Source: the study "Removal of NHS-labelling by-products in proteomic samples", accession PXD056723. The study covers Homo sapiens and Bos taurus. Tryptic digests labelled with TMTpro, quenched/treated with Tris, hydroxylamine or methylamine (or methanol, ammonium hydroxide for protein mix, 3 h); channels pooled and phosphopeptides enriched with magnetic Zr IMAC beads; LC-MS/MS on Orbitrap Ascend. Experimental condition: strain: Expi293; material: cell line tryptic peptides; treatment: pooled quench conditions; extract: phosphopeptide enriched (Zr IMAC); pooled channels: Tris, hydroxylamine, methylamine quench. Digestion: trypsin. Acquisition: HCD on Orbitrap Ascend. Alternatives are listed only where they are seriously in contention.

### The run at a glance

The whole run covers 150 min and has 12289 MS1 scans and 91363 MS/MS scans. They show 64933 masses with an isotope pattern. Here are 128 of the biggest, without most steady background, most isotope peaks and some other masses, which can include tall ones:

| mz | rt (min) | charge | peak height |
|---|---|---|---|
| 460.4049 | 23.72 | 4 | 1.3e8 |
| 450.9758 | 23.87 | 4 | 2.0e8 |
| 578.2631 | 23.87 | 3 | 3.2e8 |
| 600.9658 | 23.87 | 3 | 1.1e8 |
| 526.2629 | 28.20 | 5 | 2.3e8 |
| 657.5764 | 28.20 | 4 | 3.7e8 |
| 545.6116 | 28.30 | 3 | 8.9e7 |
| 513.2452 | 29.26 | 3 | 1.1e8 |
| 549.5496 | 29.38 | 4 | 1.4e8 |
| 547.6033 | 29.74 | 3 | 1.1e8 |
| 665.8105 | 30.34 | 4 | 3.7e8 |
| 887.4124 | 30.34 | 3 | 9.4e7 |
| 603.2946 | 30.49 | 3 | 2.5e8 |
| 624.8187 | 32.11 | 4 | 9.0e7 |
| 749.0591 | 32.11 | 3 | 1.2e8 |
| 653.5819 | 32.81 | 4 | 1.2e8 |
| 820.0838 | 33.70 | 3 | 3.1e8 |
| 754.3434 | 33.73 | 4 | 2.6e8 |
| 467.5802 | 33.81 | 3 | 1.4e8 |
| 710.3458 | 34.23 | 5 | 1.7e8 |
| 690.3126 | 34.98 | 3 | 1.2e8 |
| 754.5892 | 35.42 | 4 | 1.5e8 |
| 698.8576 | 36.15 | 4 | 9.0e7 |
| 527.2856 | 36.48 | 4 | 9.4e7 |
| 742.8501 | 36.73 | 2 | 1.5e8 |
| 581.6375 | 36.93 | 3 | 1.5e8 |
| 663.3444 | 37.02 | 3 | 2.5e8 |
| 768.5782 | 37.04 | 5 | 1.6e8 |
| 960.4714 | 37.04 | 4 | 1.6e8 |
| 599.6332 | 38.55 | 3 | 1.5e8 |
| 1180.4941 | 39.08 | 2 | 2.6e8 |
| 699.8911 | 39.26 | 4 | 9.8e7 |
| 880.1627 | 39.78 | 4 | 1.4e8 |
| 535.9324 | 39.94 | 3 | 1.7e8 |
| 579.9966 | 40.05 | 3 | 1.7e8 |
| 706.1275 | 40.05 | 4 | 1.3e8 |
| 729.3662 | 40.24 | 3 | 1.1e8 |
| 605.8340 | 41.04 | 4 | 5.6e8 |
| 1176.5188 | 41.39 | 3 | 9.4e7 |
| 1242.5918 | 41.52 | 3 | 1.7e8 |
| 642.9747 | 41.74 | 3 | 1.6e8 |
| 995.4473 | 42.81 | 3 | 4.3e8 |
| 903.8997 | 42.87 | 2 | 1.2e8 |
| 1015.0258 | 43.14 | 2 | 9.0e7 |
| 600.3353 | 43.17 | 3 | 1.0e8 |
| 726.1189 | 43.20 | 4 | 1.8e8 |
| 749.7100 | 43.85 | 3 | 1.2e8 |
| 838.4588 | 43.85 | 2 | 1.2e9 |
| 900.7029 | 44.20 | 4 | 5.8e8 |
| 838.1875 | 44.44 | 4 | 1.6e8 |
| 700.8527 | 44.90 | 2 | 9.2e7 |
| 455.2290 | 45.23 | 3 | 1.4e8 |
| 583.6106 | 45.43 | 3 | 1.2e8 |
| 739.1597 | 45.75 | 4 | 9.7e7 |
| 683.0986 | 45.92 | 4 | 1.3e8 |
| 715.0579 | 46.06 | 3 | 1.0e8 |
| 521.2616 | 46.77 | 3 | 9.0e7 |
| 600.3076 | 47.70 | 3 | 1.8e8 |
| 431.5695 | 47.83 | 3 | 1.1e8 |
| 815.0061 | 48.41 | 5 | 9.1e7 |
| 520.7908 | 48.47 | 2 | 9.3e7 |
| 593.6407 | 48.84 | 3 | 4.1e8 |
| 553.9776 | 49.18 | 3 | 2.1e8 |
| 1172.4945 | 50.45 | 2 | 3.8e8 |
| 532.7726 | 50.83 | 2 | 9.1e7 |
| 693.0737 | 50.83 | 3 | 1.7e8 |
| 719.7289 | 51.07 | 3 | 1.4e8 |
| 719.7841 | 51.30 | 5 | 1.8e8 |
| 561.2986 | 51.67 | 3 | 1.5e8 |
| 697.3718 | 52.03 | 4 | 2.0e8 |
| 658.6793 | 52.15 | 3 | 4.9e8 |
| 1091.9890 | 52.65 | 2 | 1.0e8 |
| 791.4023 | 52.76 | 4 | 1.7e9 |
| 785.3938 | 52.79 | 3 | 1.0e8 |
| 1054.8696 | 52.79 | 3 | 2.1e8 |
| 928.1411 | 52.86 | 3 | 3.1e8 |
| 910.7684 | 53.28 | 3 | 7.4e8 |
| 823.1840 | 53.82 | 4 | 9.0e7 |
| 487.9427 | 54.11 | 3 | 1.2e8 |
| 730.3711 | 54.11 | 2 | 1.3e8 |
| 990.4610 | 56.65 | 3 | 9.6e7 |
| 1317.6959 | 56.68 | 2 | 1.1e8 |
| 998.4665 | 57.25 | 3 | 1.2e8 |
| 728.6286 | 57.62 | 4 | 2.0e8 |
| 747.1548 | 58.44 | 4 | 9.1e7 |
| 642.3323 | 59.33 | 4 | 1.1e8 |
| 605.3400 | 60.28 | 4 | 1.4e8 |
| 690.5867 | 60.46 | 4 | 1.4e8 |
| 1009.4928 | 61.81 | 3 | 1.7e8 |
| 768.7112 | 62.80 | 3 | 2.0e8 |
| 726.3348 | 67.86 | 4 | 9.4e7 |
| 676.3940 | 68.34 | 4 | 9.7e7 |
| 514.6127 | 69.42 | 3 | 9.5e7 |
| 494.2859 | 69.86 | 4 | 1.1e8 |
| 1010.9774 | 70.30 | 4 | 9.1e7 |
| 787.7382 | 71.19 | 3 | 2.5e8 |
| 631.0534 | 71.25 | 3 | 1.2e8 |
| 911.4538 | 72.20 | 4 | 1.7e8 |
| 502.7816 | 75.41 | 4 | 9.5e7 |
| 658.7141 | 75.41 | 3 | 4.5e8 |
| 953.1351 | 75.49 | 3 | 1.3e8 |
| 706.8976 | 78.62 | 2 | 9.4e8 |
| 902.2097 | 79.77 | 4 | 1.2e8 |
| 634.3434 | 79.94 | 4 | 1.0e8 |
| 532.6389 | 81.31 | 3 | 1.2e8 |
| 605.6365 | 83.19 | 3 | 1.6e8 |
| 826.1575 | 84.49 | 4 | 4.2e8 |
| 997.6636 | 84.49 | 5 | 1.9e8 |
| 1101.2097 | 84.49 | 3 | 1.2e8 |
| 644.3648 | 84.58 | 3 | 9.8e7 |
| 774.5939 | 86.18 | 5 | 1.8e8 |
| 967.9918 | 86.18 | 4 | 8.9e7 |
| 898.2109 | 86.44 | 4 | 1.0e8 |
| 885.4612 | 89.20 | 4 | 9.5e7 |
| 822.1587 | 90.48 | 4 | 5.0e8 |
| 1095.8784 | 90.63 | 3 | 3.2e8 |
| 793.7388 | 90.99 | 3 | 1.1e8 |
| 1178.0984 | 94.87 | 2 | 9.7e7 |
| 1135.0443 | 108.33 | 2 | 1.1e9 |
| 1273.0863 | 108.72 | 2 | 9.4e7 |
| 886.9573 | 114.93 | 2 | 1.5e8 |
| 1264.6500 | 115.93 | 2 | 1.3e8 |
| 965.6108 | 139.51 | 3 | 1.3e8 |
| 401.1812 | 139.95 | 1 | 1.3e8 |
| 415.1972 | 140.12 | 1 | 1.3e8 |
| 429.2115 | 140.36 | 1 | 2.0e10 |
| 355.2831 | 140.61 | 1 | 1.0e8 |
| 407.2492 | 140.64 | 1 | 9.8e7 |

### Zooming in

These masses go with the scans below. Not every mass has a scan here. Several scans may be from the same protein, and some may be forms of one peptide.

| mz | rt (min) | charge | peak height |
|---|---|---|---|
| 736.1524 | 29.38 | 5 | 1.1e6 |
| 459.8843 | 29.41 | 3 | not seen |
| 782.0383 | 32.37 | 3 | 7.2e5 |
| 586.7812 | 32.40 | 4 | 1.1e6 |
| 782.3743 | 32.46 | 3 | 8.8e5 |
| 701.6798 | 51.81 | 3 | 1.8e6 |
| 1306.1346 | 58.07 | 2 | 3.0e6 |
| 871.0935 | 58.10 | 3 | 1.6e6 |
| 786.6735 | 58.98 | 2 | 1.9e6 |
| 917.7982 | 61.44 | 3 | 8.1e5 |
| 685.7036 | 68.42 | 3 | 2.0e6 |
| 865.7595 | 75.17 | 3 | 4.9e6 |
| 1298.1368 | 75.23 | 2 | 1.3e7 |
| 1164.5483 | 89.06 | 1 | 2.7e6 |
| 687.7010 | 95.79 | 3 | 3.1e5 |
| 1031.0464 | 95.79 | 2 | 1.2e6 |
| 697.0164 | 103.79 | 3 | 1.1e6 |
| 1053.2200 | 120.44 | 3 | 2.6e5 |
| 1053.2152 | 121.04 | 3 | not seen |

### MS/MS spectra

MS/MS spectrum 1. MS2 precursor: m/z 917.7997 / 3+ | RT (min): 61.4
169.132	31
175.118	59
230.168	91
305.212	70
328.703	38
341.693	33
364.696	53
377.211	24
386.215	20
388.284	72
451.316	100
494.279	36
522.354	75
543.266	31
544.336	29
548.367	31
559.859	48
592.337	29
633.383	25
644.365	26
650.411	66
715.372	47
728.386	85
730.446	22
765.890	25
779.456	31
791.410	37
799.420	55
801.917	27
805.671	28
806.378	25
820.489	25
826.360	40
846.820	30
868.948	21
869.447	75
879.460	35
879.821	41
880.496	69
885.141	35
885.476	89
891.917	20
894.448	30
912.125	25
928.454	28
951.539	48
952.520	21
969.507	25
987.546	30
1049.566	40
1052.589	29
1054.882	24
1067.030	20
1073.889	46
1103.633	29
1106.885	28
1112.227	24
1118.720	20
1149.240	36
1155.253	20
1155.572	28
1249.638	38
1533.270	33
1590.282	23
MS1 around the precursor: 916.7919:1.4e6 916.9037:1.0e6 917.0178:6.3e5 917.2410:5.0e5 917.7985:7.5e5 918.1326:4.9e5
Peak assignments: [(451.316, "y1"), (522.354, "y2"), (650.411, "y3"), (779.456, "y4"), (880.496, "y5"), (951.539, "y6"), (1052.589, "y7"), (543.266, "b6^2"), (633.383, "y3-17"), (730.446, "b4-98"), (987.546, "b6-98"), (494.279, "b6-98^2"), (592.337, "b8-98^2"), (715.372, "b10-98^2"), (765.890, "b11-98^2"), (806.378, "b11-17^2"), (891.917, "b13-18^2"), (885.141, "precursor-98^3"), (912.125, "precursor-17^3"), (305.212, "cleaved tag"), (885.476, "precursor-98^3 13C")]
Shortlist:
1. [+304.2071]-RSLS[+79.9663]EQPVMDTATATEQAK[+304.2071] 0.70
2. [+304.2071]-RS[+79.9663]LSEQPVMDTATATEQAK[+304.2071] 0.30
These differ only in where the modification sits.
Protein: Negative elongation factor E (NELFE, P18615)

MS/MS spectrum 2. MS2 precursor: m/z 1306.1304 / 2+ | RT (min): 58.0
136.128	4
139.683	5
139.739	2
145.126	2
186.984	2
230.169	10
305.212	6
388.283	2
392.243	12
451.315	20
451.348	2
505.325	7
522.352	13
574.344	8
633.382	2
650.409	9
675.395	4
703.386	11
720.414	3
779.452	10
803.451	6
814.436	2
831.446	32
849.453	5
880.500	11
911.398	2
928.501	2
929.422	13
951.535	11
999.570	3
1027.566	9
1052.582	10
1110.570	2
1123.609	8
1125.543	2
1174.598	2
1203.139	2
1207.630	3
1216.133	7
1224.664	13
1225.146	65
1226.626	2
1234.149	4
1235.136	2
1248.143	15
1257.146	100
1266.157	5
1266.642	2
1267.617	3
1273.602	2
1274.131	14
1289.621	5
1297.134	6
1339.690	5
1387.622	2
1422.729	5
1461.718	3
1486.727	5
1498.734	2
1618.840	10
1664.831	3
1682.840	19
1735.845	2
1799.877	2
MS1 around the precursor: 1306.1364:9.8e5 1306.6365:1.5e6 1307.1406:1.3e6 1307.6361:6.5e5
Peak assignments: [(451.315, "y1"), (522.352, "y2"), (650.409, "y3"), (779.452, "y4"), (880.500, "y5"), (951.535, "y6"), (1052.582, "y7"), (1123.609, "y8"), (1224.664, "y9"), (1339.690, "y10"), (1486.727, "y11"), (1682.840, "y13"), (392.243, "b1"), (505.325, "b2"), (929.422, "b5"), (1125.543, "b7"), (633.382, "y3-17"), (1207.630, "y9-17"), (1422.729, "y11-64"), (1618.840, "y13-64"), (1664.831, "y13-18"), (574.344, "b3-98"), (703.386, "b4-98"), (831.446, "b5-98"), (928.501, "b6-98"), (1027.566, "b7-98"), (1174.598, "b8-98"), (1289.621, "b9-98"), (1461.718, "b11-98"), (1257.146, "precursor-98^2"), (1274.131, "precursor-64^2"), (1297.134, "precursor-18^2"), (305.212, "cleaved tag")]
Shortlist:
1. [+304.2071]-SLS[+79.9663]EQPVM[+15.9949]DTATATEQAK[+304.2071] 0.99
Protein: Negative elongation factor E (NELFE, P18615)

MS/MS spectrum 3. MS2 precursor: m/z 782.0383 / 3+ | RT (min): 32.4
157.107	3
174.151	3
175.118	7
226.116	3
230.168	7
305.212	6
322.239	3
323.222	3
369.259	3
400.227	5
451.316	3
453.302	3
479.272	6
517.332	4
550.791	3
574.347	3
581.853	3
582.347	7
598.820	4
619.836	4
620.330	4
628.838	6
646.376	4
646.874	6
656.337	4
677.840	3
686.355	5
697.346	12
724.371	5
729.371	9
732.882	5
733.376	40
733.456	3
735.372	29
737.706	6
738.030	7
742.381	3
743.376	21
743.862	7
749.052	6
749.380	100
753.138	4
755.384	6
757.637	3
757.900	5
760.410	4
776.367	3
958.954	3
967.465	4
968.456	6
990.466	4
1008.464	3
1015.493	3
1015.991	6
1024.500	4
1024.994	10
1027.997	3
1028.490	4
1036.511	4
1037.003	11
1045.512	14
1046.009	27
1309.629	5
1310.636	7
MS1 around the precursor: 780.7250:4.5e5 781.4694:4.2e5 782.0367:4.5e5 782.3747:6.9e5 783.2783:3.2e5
Peak assignments: [(175.118, "y1"), (400.227, "y3"), (628.838, "y10^2"), (686.355, "y11^2"), (743.862, "y12^2"), (157.107, "y1-18"), (619.836, "y10-18^2"), (620.330, "y10-17^2"), (677.840, "y11-17^2"), (574.347, "b3-98"), (760.410, "b5-98"), (990.466, "b7-98"), (1036.511, "b16-98^2"), (749.380, "precursor-98^3"), (776.367, "precursor-17^3"), (226.116, "internal-PQ"), (305.212, "cleaved tag")]
Shortlist:
1. [+304.2071]-S[+79.9663]ISADDDLQESSRRPQR 0.50
2. [+304.2071]-SIS[+79.9663]ADDDLQESSRRPQR 0.40
These differ only in where the modification sits.
Protein: Negative elongation factor E (NELFE, P18615)

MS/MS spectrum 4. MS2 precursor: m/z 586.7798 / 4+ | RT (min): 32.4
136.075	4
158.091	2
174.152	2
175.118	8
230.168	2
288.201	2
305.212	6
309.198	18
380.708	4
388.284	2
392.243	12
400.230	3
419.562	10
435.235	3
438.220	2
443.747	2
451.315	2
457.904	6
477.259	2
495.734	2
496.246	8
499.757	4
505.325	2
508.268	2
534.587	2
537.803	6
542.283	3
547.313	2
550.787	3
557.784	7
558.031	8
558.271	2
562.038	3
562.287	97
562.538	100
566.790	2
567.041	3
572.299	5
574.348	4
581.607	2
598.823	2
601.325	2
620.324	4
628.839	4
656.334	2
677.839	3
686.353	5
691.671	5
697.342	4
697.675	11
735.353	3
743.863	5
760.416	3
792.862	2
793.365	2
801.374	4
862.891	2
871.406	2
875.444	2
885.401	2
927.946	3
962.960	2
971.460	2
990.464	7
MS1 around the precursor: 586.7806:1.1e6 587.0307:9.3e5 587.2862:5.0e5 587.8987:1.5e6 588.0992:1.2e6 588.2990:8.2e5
Peak assignments: [(175.118, "y1"), (400.230, "y3"), (443.747, "y7^2"), (508.268, "y8^2"), (572.299, "y9^2"), (628.839, "y10^2"), (419.562, "y10^3"), (686.353, "y11^2"), (457.904, "y11^3"), (743.863, "y12^2"), (496.246, "y12^3"), (801.374, "y13^2"), (534.587, "y13^3"), (558.271, "y14^3"), (392.243, "b1"), (505.325, "b2"), (158.091, "y1-17"), (435.235, "y7-17^2"), (499.757, "y8-17^2"), (620.324, "y10-17^2"), (677.839, "y11-17^2"), (735.353, "y12-17^2"), (792.862, "y13-17^2"), (871.406, "y15-98^2"), (927.946, "y16-98^2"), (574.348, "b3-98"), (760.416, "b5-98"), (875.444, "b6-98"), (990.464, "b7-98"), (562.287, "precursor-98^4"), (305.212, "cleaved tag"), (562.538, "precursor-98^4 13C"), (793.365, "y13-17^2 13C")]
Shortlist:
1. [+304.2071]-SIS[+79.9663]ADDDLQESSRRPQR 0.99
Protein: Negative elongation factor E (NELFE, P18615)

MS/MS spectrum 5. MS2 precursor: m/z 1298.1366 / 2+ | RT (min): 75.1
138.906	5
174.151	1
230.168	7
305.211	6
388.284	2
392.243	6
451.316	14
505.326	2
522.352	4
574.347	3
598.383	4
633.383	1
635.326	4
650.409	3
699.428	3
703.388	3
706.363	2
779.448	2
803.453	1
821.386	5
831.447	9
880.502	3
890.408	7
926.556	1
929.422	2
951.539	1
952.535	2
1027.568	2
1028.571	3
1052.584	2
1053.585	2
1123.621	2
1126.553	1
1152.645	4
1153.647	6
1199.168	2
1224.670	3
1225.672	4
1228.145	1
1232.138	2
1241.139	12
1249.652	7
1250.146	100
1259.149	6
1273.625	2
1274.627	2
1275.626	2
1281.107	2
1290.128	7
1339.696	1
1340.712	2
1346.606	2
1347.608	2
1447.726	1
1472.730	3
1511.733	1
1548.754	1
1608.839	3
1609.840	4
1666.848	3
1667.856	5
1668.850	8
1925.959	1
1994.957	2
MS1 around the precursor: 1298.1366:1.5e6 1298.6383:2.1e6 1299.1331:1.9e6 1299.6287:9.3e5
Relative to scan 2, the neutral mass is about 15.99 Da lighter. The peaks in common include scan 2's y3, y4, y5, y6, y7, y8, y9 and y10. Shifted by that mass: scan 2's y13 to 1666.848.
Peak assignments: [(451.316, "y1"), (522.352, "y2"), (650.409, "y3"), (779.448, "y4"), (880.502, "y5"), (951.539, "y6"), (1052.584, "y7"), (1123.621, "y8"), (1224.670, "y9"), (1339.696, "y10"), (1666.848, "y13"), (392.243, "b1"), (505.326, "b2"), (929.422, "b5"), (633.383, "y3-17"), (574.347, "b3-98"), (703.388, "b4-98"), (831.447, "b5-98"), (1027.568, "b7-98"), (1273.625, "b9-98"), (305.211, "cleaved tag"), (1028.571, "b7-98 13C"), (1053.585, "y7 13C"), (1225.672, "y9 13C"), (1274.627, "b9-98 13C"), (1275.626, "b9-98 13C2"), (1667.856, "y13 13C"), (1668.850, "y13 13C2")]
Shortlist:
1. [+304.2071]-SLS[+79.9663]EQPVMDTATATEQAK[+304.2071] 0.99
Protein: Negative elongation factor E (NELFE, P18615)

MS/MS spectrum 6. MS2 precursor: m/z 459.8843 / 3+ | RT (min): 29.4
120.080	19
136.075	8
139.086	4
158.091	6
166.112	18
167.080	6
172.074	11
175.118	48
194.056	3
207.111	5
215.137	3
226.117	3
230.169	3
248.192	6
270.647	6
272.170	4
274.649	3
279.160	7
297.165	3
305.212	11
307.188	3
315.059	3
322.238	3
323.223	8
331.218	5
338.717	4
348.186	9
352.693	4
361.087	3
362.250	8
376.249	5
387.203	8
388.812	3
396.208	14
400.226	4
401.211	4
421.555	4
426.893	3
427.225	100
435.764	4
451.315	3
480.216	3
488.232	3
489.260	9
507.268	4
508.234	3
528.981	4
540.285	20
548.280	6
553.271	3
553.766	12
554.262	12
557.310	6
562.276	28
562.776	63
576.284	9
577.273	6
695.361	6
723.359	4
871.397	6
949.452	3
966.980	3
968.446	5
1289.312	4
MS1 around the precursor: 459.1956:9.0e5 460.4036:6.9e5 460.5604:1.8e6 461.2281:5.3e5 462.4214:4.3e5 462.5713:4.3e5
Peak assignments: [(175.118, "y1"), (331.218, "y2"), (166.112, "y2^2"), (557.310, "y4"), (279.160, "y4^2"), (352.693, "y5^2"), (507.268, "b2"), (158.091, "y1-17"), (540.285, "y4-17"), (270.647, "y4-17^2"), (387.203, "y6-98^2"), (489.260, "b2-18"), (576.284, "b3-98"), (723.359, "b4-98"), (949.452, "b6-98"), (427.225, "precursor-98^3"), (120.080, "imm(F)"), (305.212, "cleaved tag")]
Shortlist:
1. [+304.2071]-SDS[+79.9663]FPERR 0.80
2. [+304.2071]-S[+79.9663]DSFPERR 0.20
These differ only in where the modification sits.
Protein: Negative elongation factor E (NELFE, P18615)

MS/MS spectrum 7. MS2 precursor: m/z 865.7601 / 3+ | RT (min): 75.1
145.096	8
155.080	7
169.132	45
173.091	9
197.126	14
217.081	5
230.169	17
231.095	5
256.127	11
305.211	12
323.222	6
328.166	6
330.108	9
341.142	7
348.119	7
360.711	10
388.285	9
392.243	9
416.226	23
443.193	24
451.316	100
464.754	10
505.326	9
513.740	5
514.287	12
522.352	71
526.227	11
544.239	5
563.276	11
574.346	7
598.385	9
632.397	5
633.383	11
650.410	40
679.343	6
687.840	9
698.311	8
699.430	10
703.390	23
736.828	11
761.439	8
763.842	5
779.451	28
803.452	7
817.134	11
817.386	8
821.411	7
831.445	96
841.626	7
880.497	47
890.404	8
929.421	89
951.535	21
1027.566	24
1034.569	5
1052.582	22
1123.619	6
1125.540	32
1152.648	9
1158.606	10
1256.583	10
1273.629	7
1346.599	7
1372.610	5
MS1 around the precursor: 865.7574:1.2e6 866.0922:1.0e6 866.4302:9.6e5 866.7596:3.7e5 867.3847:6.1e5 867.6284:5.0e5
Same neutral mass as scan 5, in a different charge state and at about the same time. Recurring here: scan 5's y1, y2, y3, y4, y5, y6, y7 and y8.
Peak assignments: [(451.316, "y1"), (522.352, "y2"), (650.410, "y3"), (779.451, "y4"), (880.497, "y5"), (951.535, "y6"), (1052.582, "y7"), (1123.619, "y8"), (392.243, "b1"), (505.326, "b2"), (929.421, "b5"), (1125.540, "b7"), (1256.583, "b8"), (632.397, "y3-18"), (633.383, "y3-17"), (761.439, "y4-18"), (1034.569, "y7-18"), (574.346, "b3-98"), (703.390, "b4-98"), (831.445, "b5-98"), (1027.566, "b7-98"), (1158.606, "b8-98"), (1273.629, "b9-98"), (145.096, "internal-TA-28"), (155.080, "internal-TA-18"), (169.132, "internal-PV-28"), (173.091, "internal-TA"), (197.126, "internal-PV"), (217.081, "internal-DT"), (231.095, "internal-TE"), (328.166, "internal-PVM"), (330.108, "internal-MDT-18"), (348.119, "internal-MDT"), (443.193, "internal-PVMD"), (544.239, "internal-PVMDT"), (305.211, "cleaved tag")]
Shortlist:
1. [+304.2071]-SLS[+79.9663]EQPVMDTATATEQAK[+304.2071] 0.99
Protein: Negative elongation factor E (NELFE, P18615)

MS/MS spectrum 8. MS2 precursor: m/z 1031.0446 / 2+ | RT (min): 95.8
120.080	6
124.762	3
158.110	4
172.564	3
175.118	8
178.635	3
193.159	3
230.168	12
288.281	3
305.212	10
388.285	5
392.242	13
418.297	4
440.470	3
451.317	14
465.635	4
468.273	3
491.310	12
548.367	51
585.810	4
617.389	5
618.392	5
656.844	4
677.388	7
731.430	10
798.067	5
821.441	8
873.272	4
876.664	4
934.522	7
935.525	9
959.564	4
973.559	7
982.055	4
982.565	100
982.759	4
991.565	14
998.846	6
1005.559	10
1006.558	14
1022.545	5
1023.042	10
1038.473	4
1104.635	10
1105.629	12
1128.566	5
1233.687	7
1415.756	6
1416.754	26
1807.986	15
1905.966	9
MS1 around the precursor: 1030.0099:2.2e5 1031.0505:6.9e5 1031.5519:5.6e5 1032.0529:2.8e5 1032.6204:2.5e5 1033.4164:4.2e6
Peak assignments: [(451.317, "y1"), (548.367, "y2"), (392.242, "b1"), (491.310, "b2"), (677.388, "b3"), (821.441, "b5"), (934.522, "b6"), (1005.559, "b7"), (1104.635, "b8"), (617.389, "y3-98"), (731.430, "y4-98"), (1415.756, "b11-98"), (982.055, "precursor-98^2"), (305.212, "cleaved tag"), (1105.629, "b8 13C")]
Shortlist:
1. [+304.2071]-SVWGSLAVQNS[+79.9663]PK[+304.2071] 0.99
Protein: Negative elongation factor E (NELFE, P18615)

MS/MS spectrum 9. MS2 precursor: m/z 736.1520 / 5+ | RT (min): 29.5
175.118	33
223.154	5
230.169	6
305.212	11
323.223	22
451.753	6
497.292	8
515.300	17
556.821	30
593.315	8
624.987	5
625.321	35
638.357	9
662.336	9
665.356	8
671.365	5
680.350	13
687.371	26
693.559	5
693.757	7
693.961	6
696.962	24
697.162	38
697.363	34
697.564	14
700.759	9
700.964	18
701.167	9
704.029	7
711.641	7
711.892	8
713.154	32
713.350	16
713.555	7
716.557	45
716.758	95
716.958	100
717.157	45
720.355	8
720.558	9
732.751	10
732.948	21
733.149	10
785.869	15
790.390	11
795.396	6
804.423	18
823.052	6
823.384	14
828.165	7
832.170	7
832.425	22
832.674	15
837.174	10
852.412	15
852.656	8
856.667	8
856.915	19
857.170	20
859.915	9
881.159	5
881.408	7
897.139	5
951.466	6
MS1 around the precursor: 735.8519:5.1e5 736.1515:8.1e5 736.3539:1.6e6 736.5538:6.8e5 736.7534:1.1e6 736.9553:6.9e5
Peak assignments: no ion series assigned
Shortlist: unassigned

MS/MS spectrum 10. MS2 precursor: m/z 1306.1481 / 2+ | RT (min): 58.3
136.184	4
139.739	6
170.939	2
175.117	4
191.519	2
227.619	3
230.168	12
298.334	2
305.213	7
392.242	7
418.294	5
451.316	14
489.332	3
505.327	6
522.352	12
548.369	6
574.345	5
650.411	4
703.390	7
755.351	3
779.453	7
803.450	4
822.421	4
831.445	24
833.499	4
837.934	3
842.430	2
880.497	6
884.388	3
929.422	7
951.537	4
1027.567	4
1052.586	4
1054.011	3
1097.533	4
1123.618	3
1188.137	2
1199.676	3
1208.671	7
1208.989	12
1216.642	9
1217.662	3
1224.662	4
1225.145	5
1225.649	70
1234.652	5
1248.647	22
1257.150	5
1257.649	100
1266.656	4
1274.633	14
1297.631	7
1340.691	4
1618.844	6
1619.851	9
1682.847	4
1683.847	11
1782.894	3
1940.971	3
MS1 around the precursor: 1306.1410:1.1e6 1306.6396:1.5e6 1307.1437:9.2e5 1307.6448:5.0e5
Same precursor as scan 2 and at about the same time. Shared peaks include that scan's y3, y4, y5, y6, y7, y8, y9 and y13.
Peak assignments: [(451.316, "y1"), (522.352, "y2"), (650.411, "y3"), (779.453, "y4"), (880.497, "y5"), (951.537, "y6"), (1052.586, "y7"), (1123.618, "y8"), (1224.662, "y9"), (1682.847, "y13"), (392.242, "b1"), (505.327, "b2"), (929.422, "b5"), (1618.844, "y13-64"), (574.345, "b3-98"), (703.390, "b4-98"), (831.445, "b5-98"), (1027.567, "b7-98"), (1257.150, "precursor-98^2"), (1297.631, "precursor-17^2"), (305.213, "cleaved tag"), (1619.851, "y13-64 13C")]
Shortlist:
1. [+304.2071]-SLS[+79.9663]EQPVM[+15.9949]DTATATEQAK[+304.2071] 0.90
Protein: Negative elongation factor E (NELFE, P18615)

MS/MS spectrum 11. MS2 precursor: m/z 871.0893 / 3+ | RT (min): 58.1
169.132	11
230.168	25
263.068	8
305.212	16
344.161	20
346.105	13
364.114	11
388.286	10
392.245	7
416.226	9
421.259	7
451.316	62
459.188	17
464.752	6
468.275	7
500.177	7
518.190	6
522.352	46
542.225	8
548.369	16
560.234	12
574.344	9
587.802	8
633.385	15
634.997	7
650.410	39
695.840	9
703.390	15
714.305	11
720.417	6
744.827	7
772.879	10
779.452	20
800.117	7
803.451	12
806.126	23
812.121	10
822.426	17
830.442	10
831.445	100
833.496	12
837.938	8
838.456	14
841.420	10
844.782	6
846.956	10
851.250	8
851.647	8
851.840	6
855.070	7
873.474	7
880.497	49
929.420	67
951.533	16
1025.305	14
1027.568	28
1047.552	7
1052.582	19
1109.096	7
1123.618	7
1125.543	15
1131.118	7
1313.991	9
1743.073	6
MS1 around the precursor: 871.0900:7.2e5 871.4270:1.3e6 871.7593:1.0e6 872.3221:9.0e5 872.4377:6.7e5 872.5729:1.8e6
The same neutral mass as scan 2, in a different charge state and at about the same time. The peaks in common include that scan's y1, y2, y3, y4, y5, y6, y7 and y8.
Peak assignments: [(451.316, "y1"), (522.352, "y2"), (650.410, "y3"), (779.452, "y4"), (880.497, "y5"), (951.533, "y6"), (1052.582, "y7"), (1123.618, "y8"), (392.245, "b1"), (929.420, "b5"), (1125.543, "b7"), (633.385, "y3-17"), (574.344, "b3-98"), (703.390, "b4-98"), (831.445, "b5-98"), (1027.568, "b7-98"), (263.068, "internal-M[+15.9949]D"), (344.161, "internal-PVM[+15.9949]"), (346.105, "internal-M[+15.9949]DT-18"), (364.114, "internal-M[+15.9949]DT"), (459.188, "internal-PVM[+15.9949]D"), (560.234, "internal-PVM[+15.9949]DT"), (305.212, "cleaved tag")]
Shortlist:
1. [+304.2071]-SLS[+79.9663]EQPVM[+15.9949]DTATATEQAK[+304.2071] 0.95
Protein: Negative elongation factor E (NELFE, P18615)

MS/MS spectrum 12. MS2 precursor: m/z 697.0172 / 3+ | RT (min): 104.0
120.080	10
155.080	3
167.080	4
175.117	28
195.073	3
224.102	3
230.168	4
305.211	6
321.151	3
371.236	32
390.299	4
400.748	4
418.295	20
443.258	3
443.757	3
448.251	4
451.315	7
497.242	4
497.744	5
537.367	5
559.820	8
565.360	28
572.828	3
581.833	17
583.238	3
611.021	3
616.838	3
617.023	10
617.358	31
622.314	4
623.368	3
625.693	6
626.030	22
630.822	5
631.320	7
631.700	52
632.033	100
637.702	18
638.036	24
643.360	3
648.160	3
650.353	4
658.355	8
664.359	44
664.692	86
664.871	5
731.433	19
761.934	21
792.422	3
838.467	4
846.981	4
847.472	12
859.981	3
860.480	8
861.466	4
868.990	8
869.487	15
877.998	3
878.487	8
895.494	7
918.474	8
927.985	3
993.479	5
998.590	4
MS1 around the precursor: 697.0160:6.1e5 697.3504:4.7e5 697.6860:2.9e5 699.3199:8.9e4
Peak assignments: [(175.117, "y1"), (371.236, "y3"), (993.479, "y8"), (497.242, "y8^2"), (630.822, "y11^2"), (418.295, "b1"), (565.360, "b2"), (895.494, "y8-98"), (448.251, "y8-98^2"), (581.833, "y11-98^2"), (622.314, "y11-17^2"), (731.433, "b4-98"), (998.590, "b7-98"), (390.299, "a1"), (537.367, "a2"), (664.359, "precursor-98^3"), (120.080, "imm(F)"), (305.211, "cleaved tag"), (497.744, "y8^2 13C"), (631.320, "y11^2 13C"), (664.692, "precursor-98^3 13C")]
Shortlist:
1. [+304.2071]-LFPS[+79.9663]PGLPTRTS[+79.9663]PVR 0.75
2. [+304.2071]-LFPS[+79.9663]PGLPT[+79.9663]RTSPVR 0.05
3. [+304.2071]-LFPS[+79.9663]PGLPTRT[+79.9663]SPVR 0.05
These differ only in where the modification sits.
Protein: Patatin-like phospholipase domain-containing protein 6 (PNPLA6, Q8IY17)

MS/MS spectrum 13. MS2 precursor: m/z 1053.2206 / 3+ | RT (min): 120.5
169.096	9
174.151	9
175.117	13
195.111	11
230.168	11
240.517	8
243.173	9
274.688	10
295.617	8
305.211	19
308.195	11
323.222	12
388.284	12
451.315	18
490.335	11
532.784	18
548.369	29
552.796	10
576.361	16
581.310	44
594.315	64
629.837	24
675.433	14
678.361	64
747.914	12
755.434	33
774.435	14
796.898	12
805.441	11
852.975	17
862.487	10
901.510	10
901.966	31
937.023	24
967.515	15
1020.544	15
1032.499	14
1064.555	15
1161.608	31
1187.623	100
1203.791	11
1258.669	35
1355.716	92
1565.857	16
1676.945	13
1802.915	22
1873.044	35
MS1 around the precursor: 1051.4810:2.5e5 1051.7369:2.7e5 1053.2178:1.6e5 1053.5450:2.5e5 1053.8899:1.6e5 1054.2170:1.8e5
Peak assignments: [(175.117, "y1"), (755.434, "y6"), (967.515, "y8"), (1064.555, "y9"), (532.784, "y9^2"), (1161.608, "y10"), (581.310, "y10^2"), (1258.669, "y11"), (629.837, "y11^2"), (1355.716, "y12"), (678.361, "y12^2"), (1565.857, "y14"), (1873.044, "y17"), (937.023, "y17^2"), (552.796, "b7^2"), (796.898, "b11^2"), (1802.915, "b13"), (901.966, "b13^2"), (774.435, "y14-18^2"), (1187.623, "b8-98"), (594.315, "b8-98^2"), (747.914, "b11-98^2"), (852.975, "b13-98^2"), (901.510, "b14-98^2"), (1020.544, "precursor-98^3"), (195.111, "internal-PP"), (308.195, "internal-PPL"), (305.211, "cleaved tag")]
Shortlist:
1. [+304.2071]-SLNERAET[+79.9663]PPLPIPPPPPDIQPLER 0.80
2. [+304.2071]-S[+79.9663]LNERAETPPLPIPPPPPDIQPLER 0.05
These differ only in where the modification sits.
Protein: Homeobox and leucine zipper protein Homez (HOMEZ, Q8IX15)

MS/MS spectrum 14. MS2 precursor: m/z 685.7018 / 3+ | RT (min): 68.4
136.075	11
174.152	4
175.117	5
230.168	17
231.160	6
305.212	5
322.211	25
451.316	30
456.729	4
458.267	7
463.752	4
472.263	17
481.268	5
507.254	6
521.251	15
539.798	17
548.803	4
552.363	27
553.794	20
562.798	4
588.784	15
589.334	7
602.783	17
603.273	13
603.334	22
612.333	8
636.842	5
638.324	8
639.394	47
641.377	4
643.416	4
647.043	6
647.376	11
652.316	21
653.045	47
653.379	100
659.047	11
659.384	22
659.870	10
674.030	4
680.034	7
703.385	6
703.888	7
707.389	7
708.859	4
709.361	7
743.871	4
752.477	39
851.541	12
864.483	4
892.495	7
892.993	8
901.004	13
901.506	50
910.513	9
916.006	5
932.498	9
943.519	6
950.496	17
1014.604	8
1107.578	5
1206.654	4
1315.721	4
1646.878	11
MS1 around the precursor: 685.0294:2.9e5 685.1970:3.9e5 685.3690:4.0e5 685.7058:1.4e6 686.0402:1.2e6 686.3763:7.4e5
Peak assignments: [(451.316, "y1"), (552.363, "y2"), (639.394, "y3"), (752.477, "y4"), (851.541, "y5"), (1014.604, "y6"), (231.160, "b1^2"), (456.729, "b5^2"), (521.251, "b6^2"), (602.783, "b7^2"), (652.316, "b8^2"), (708.859, "b9^2"), (643.416, "b3-98"), (322.211, "b3-98^2"), (943.519, "b6-98"), (472.263, "b6-98^2"), (553.794, "b7-98^2"), (603.334, "b8-98^2"), (659.870, "b9-98^2"), (703.385, "b10-98^2"), (653.045, "precursor-98^3"), (680.034, "precursor-17^3"), (136.075, "imm(Y)"), (305.212, "cleaved tag"), (653.379, "precursor-98^3 13C"), (703.888, "b10-98^2 13C"), (709.361, "b9^2 13C")]
Shortlist:
1. [+304.2071]-RLS[+79.9663]GNEYVLSTK[+304.2071] 0.99
Protein: High affinity cAMP-specific and IBMX-insensitive 3',5'-cyclic phosphodiesterase 8A (PDE8A, O60658)

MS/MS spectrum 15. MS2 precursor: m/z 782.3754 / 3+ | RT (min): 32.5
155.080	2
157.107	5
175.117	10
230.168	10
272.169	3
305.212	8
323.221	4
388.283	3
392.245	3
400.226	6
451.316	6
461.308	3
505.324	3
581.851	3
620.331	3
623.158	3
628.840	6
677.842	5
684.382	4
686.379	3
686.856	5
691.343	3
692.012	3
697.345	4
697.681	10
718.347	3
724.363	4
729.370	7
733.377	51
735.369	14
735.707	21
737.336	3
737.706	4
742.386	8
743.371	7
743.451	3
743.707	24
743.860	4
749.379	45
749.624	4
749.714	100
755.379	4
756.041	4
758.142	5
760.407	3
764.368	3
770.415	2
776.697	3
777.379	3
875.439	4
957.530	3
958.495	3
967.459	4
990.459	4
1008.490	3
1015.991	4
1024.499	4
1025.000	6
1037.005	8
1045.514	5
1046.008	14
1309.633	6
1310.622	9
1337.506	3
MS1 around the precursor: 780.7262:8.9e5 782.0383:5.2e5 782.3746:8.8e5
Peak assignments: [(175.117, "y1"), (400.226, "y3"), (628.840, "y10^2"), (743.860, "y12^2"), (392.245, "b1"), (505.324, "b2"), (743.371, "b4"), (157.107, "y1-18"), (620.331, "y10-17^2"), (677.842, "y11-17^2"), (735.369, "y12-17^2"), (760.407, "b5-98"), (875.439, "b6-98"), (990.459, "b7-98"), (749.379, "precursor-98^3"), (305.212, "cleaved tag"), (749.714, "precursor-98^3 13C")]
Shortlist:
1. [+304.2071]-SIS[+79.9663]ADDDLQESSRRPQR at M+1 0.80
2. anything else 0.20
Protein: Negative elongation factor E (NELFE, P18615), if the peptide is right

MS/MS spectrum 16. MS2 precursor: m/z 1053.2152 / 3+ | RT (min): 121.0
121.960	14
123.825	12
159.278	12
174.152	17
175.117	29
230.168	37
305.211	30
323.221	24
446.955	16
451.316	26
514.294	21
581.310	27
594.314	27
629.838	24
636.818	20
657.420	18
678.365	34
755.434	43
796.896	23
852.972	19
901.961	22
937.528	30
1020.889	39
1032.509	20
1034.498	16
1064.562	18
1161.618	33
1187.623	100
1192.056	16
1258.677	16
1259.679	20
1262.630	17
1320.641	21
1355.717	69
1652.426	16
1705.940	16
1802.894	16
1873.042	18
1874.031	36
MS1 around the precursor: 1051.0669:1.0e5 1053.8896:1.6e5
Peak assignments: [(175.117, "y1"), (514.294, "y4"), (755.434, "y6"), (1064.562, "y9"), (1161.618, "y10"), (581.310, "y10^2"), (1258.677, "y11"), (629.838, "y11^2"), (1355.717, "y12"), (678.365, "y12^2"), (1873.042, "y17"), (796.896, "b11^2"), (901.961, "b13^2"), (1187.623, "b8-98"), (594.314, "b8-98^2"), (852.972, "b13-98^2"), (305.211, "cleaved tag"), (1259.679, "y11 13C"), (1874.031, "y17 13C")]
Shortlist:
1. [+304.2071]-SLNERAET[+79.9663]PPLPIPPPPPDIQPLER 0.55
2. [+304.2071]-S[+79.9663]LNERAETPPLPIPPPPPDIQPLER 0.35
These differ only in where the modification sits.
Protein: Homeobox and leucine zipper protein Homez (HOMEZ, Q8IX15)

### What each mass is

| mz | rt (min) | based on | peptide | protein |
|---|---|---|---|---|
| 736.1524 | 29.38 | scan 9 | no label | - |
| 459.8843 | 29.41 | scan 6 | [+304.2071]-SDS[+79.9663]FPERR (site uncertain) | NELFE |
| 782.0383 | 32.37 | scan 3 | [+304.2071]-S[+79.9663]ISADDDLQESSRRPQR (site uncertain) | NELFE |
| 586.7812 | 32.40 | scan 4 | [+304.2071]-SIS[+79.9663]ADDDLQESSRRPQR | NELFE |
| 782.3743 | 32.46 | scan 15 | [+304.2071]-SIS[+79.9663]ADDDLQESSRRPQR at M+1 (uncertain) | NELFE, if the peptide is right |
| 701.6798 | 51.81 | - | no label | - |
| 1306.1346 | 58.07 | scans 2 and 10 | [+304.2071]-SLS[+79.9663]EQPVM[+15.9949]DTATATEQAK[+304.2071] | NELFE |
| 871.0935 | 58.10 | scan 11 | [+304.2071]-SLS[+79.9663]EQPVM[+15.9949]DTATATEQAK[+304.2071] | NELFE |
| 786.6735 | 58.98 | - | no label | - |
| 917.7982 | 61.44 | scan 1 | [+304.2071]-RSLS[+79.9663]EQPVMDTATATEQAK[+304.2071] (site uncertain) | NELFE |
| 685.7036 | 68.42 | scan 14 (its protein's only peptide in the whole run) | [+304.2071]-RLS[+79.9663]GNEYVLSTK[+304.2071] | PDE8A (rests on one peptide) |
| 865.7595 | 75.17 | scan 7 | [+304.2071]-SLS[+79.9663]EQPVMDTATATEQAK[+304.2071] | NELFE |
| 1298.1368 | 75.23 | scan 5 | [+304.2071]-SLS[+79.9663]EQPVMDTATATEQAK[+304.2071] | NELFE |
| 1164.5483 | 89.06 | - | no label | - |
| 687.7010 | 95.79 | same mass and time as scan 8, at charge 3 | [+304.2071]-SVWGSLAVQNS[+79.9663]PK[+304.2071] | NELFE |
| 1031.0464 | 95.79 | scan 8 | [+304.2071]-SVWGSLAVQNS[+79.9663]PK[+304.2071] | NELFE |
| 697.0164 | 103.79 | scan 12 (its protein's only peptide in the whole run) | [+304.2071]-LFPS[+79.9663]PGLPTRTS[+79.9663]PVR (site uncertain) | PNPLA6 (rests on one peptide) |
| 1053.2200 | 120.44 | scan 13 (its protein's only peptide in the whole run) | [+304.2071]-SLNERAET[+79.9663]PPLPIPPPPPDIQPLER (site uncertain) | HOMEZ (rests on one peptide) |
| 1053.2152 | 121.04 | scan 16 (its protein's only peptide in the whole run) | [+304.2071]-SLNERAET[+79.9663]PPLPIPPPPPDIQPLER (site uncertain) | HOMEZ (rests on one peptide) |

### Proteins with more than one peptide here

- Scans 1, 2, 3, 4, 5, 6, 7, 8, 10 and 11: 5 peptides of Negative elongation factor E (NELFE, P18615). These scans cover residues 48-66, 113-129, 249-256 and 343-355 of its 380 residues. Scan 15 may belong here too.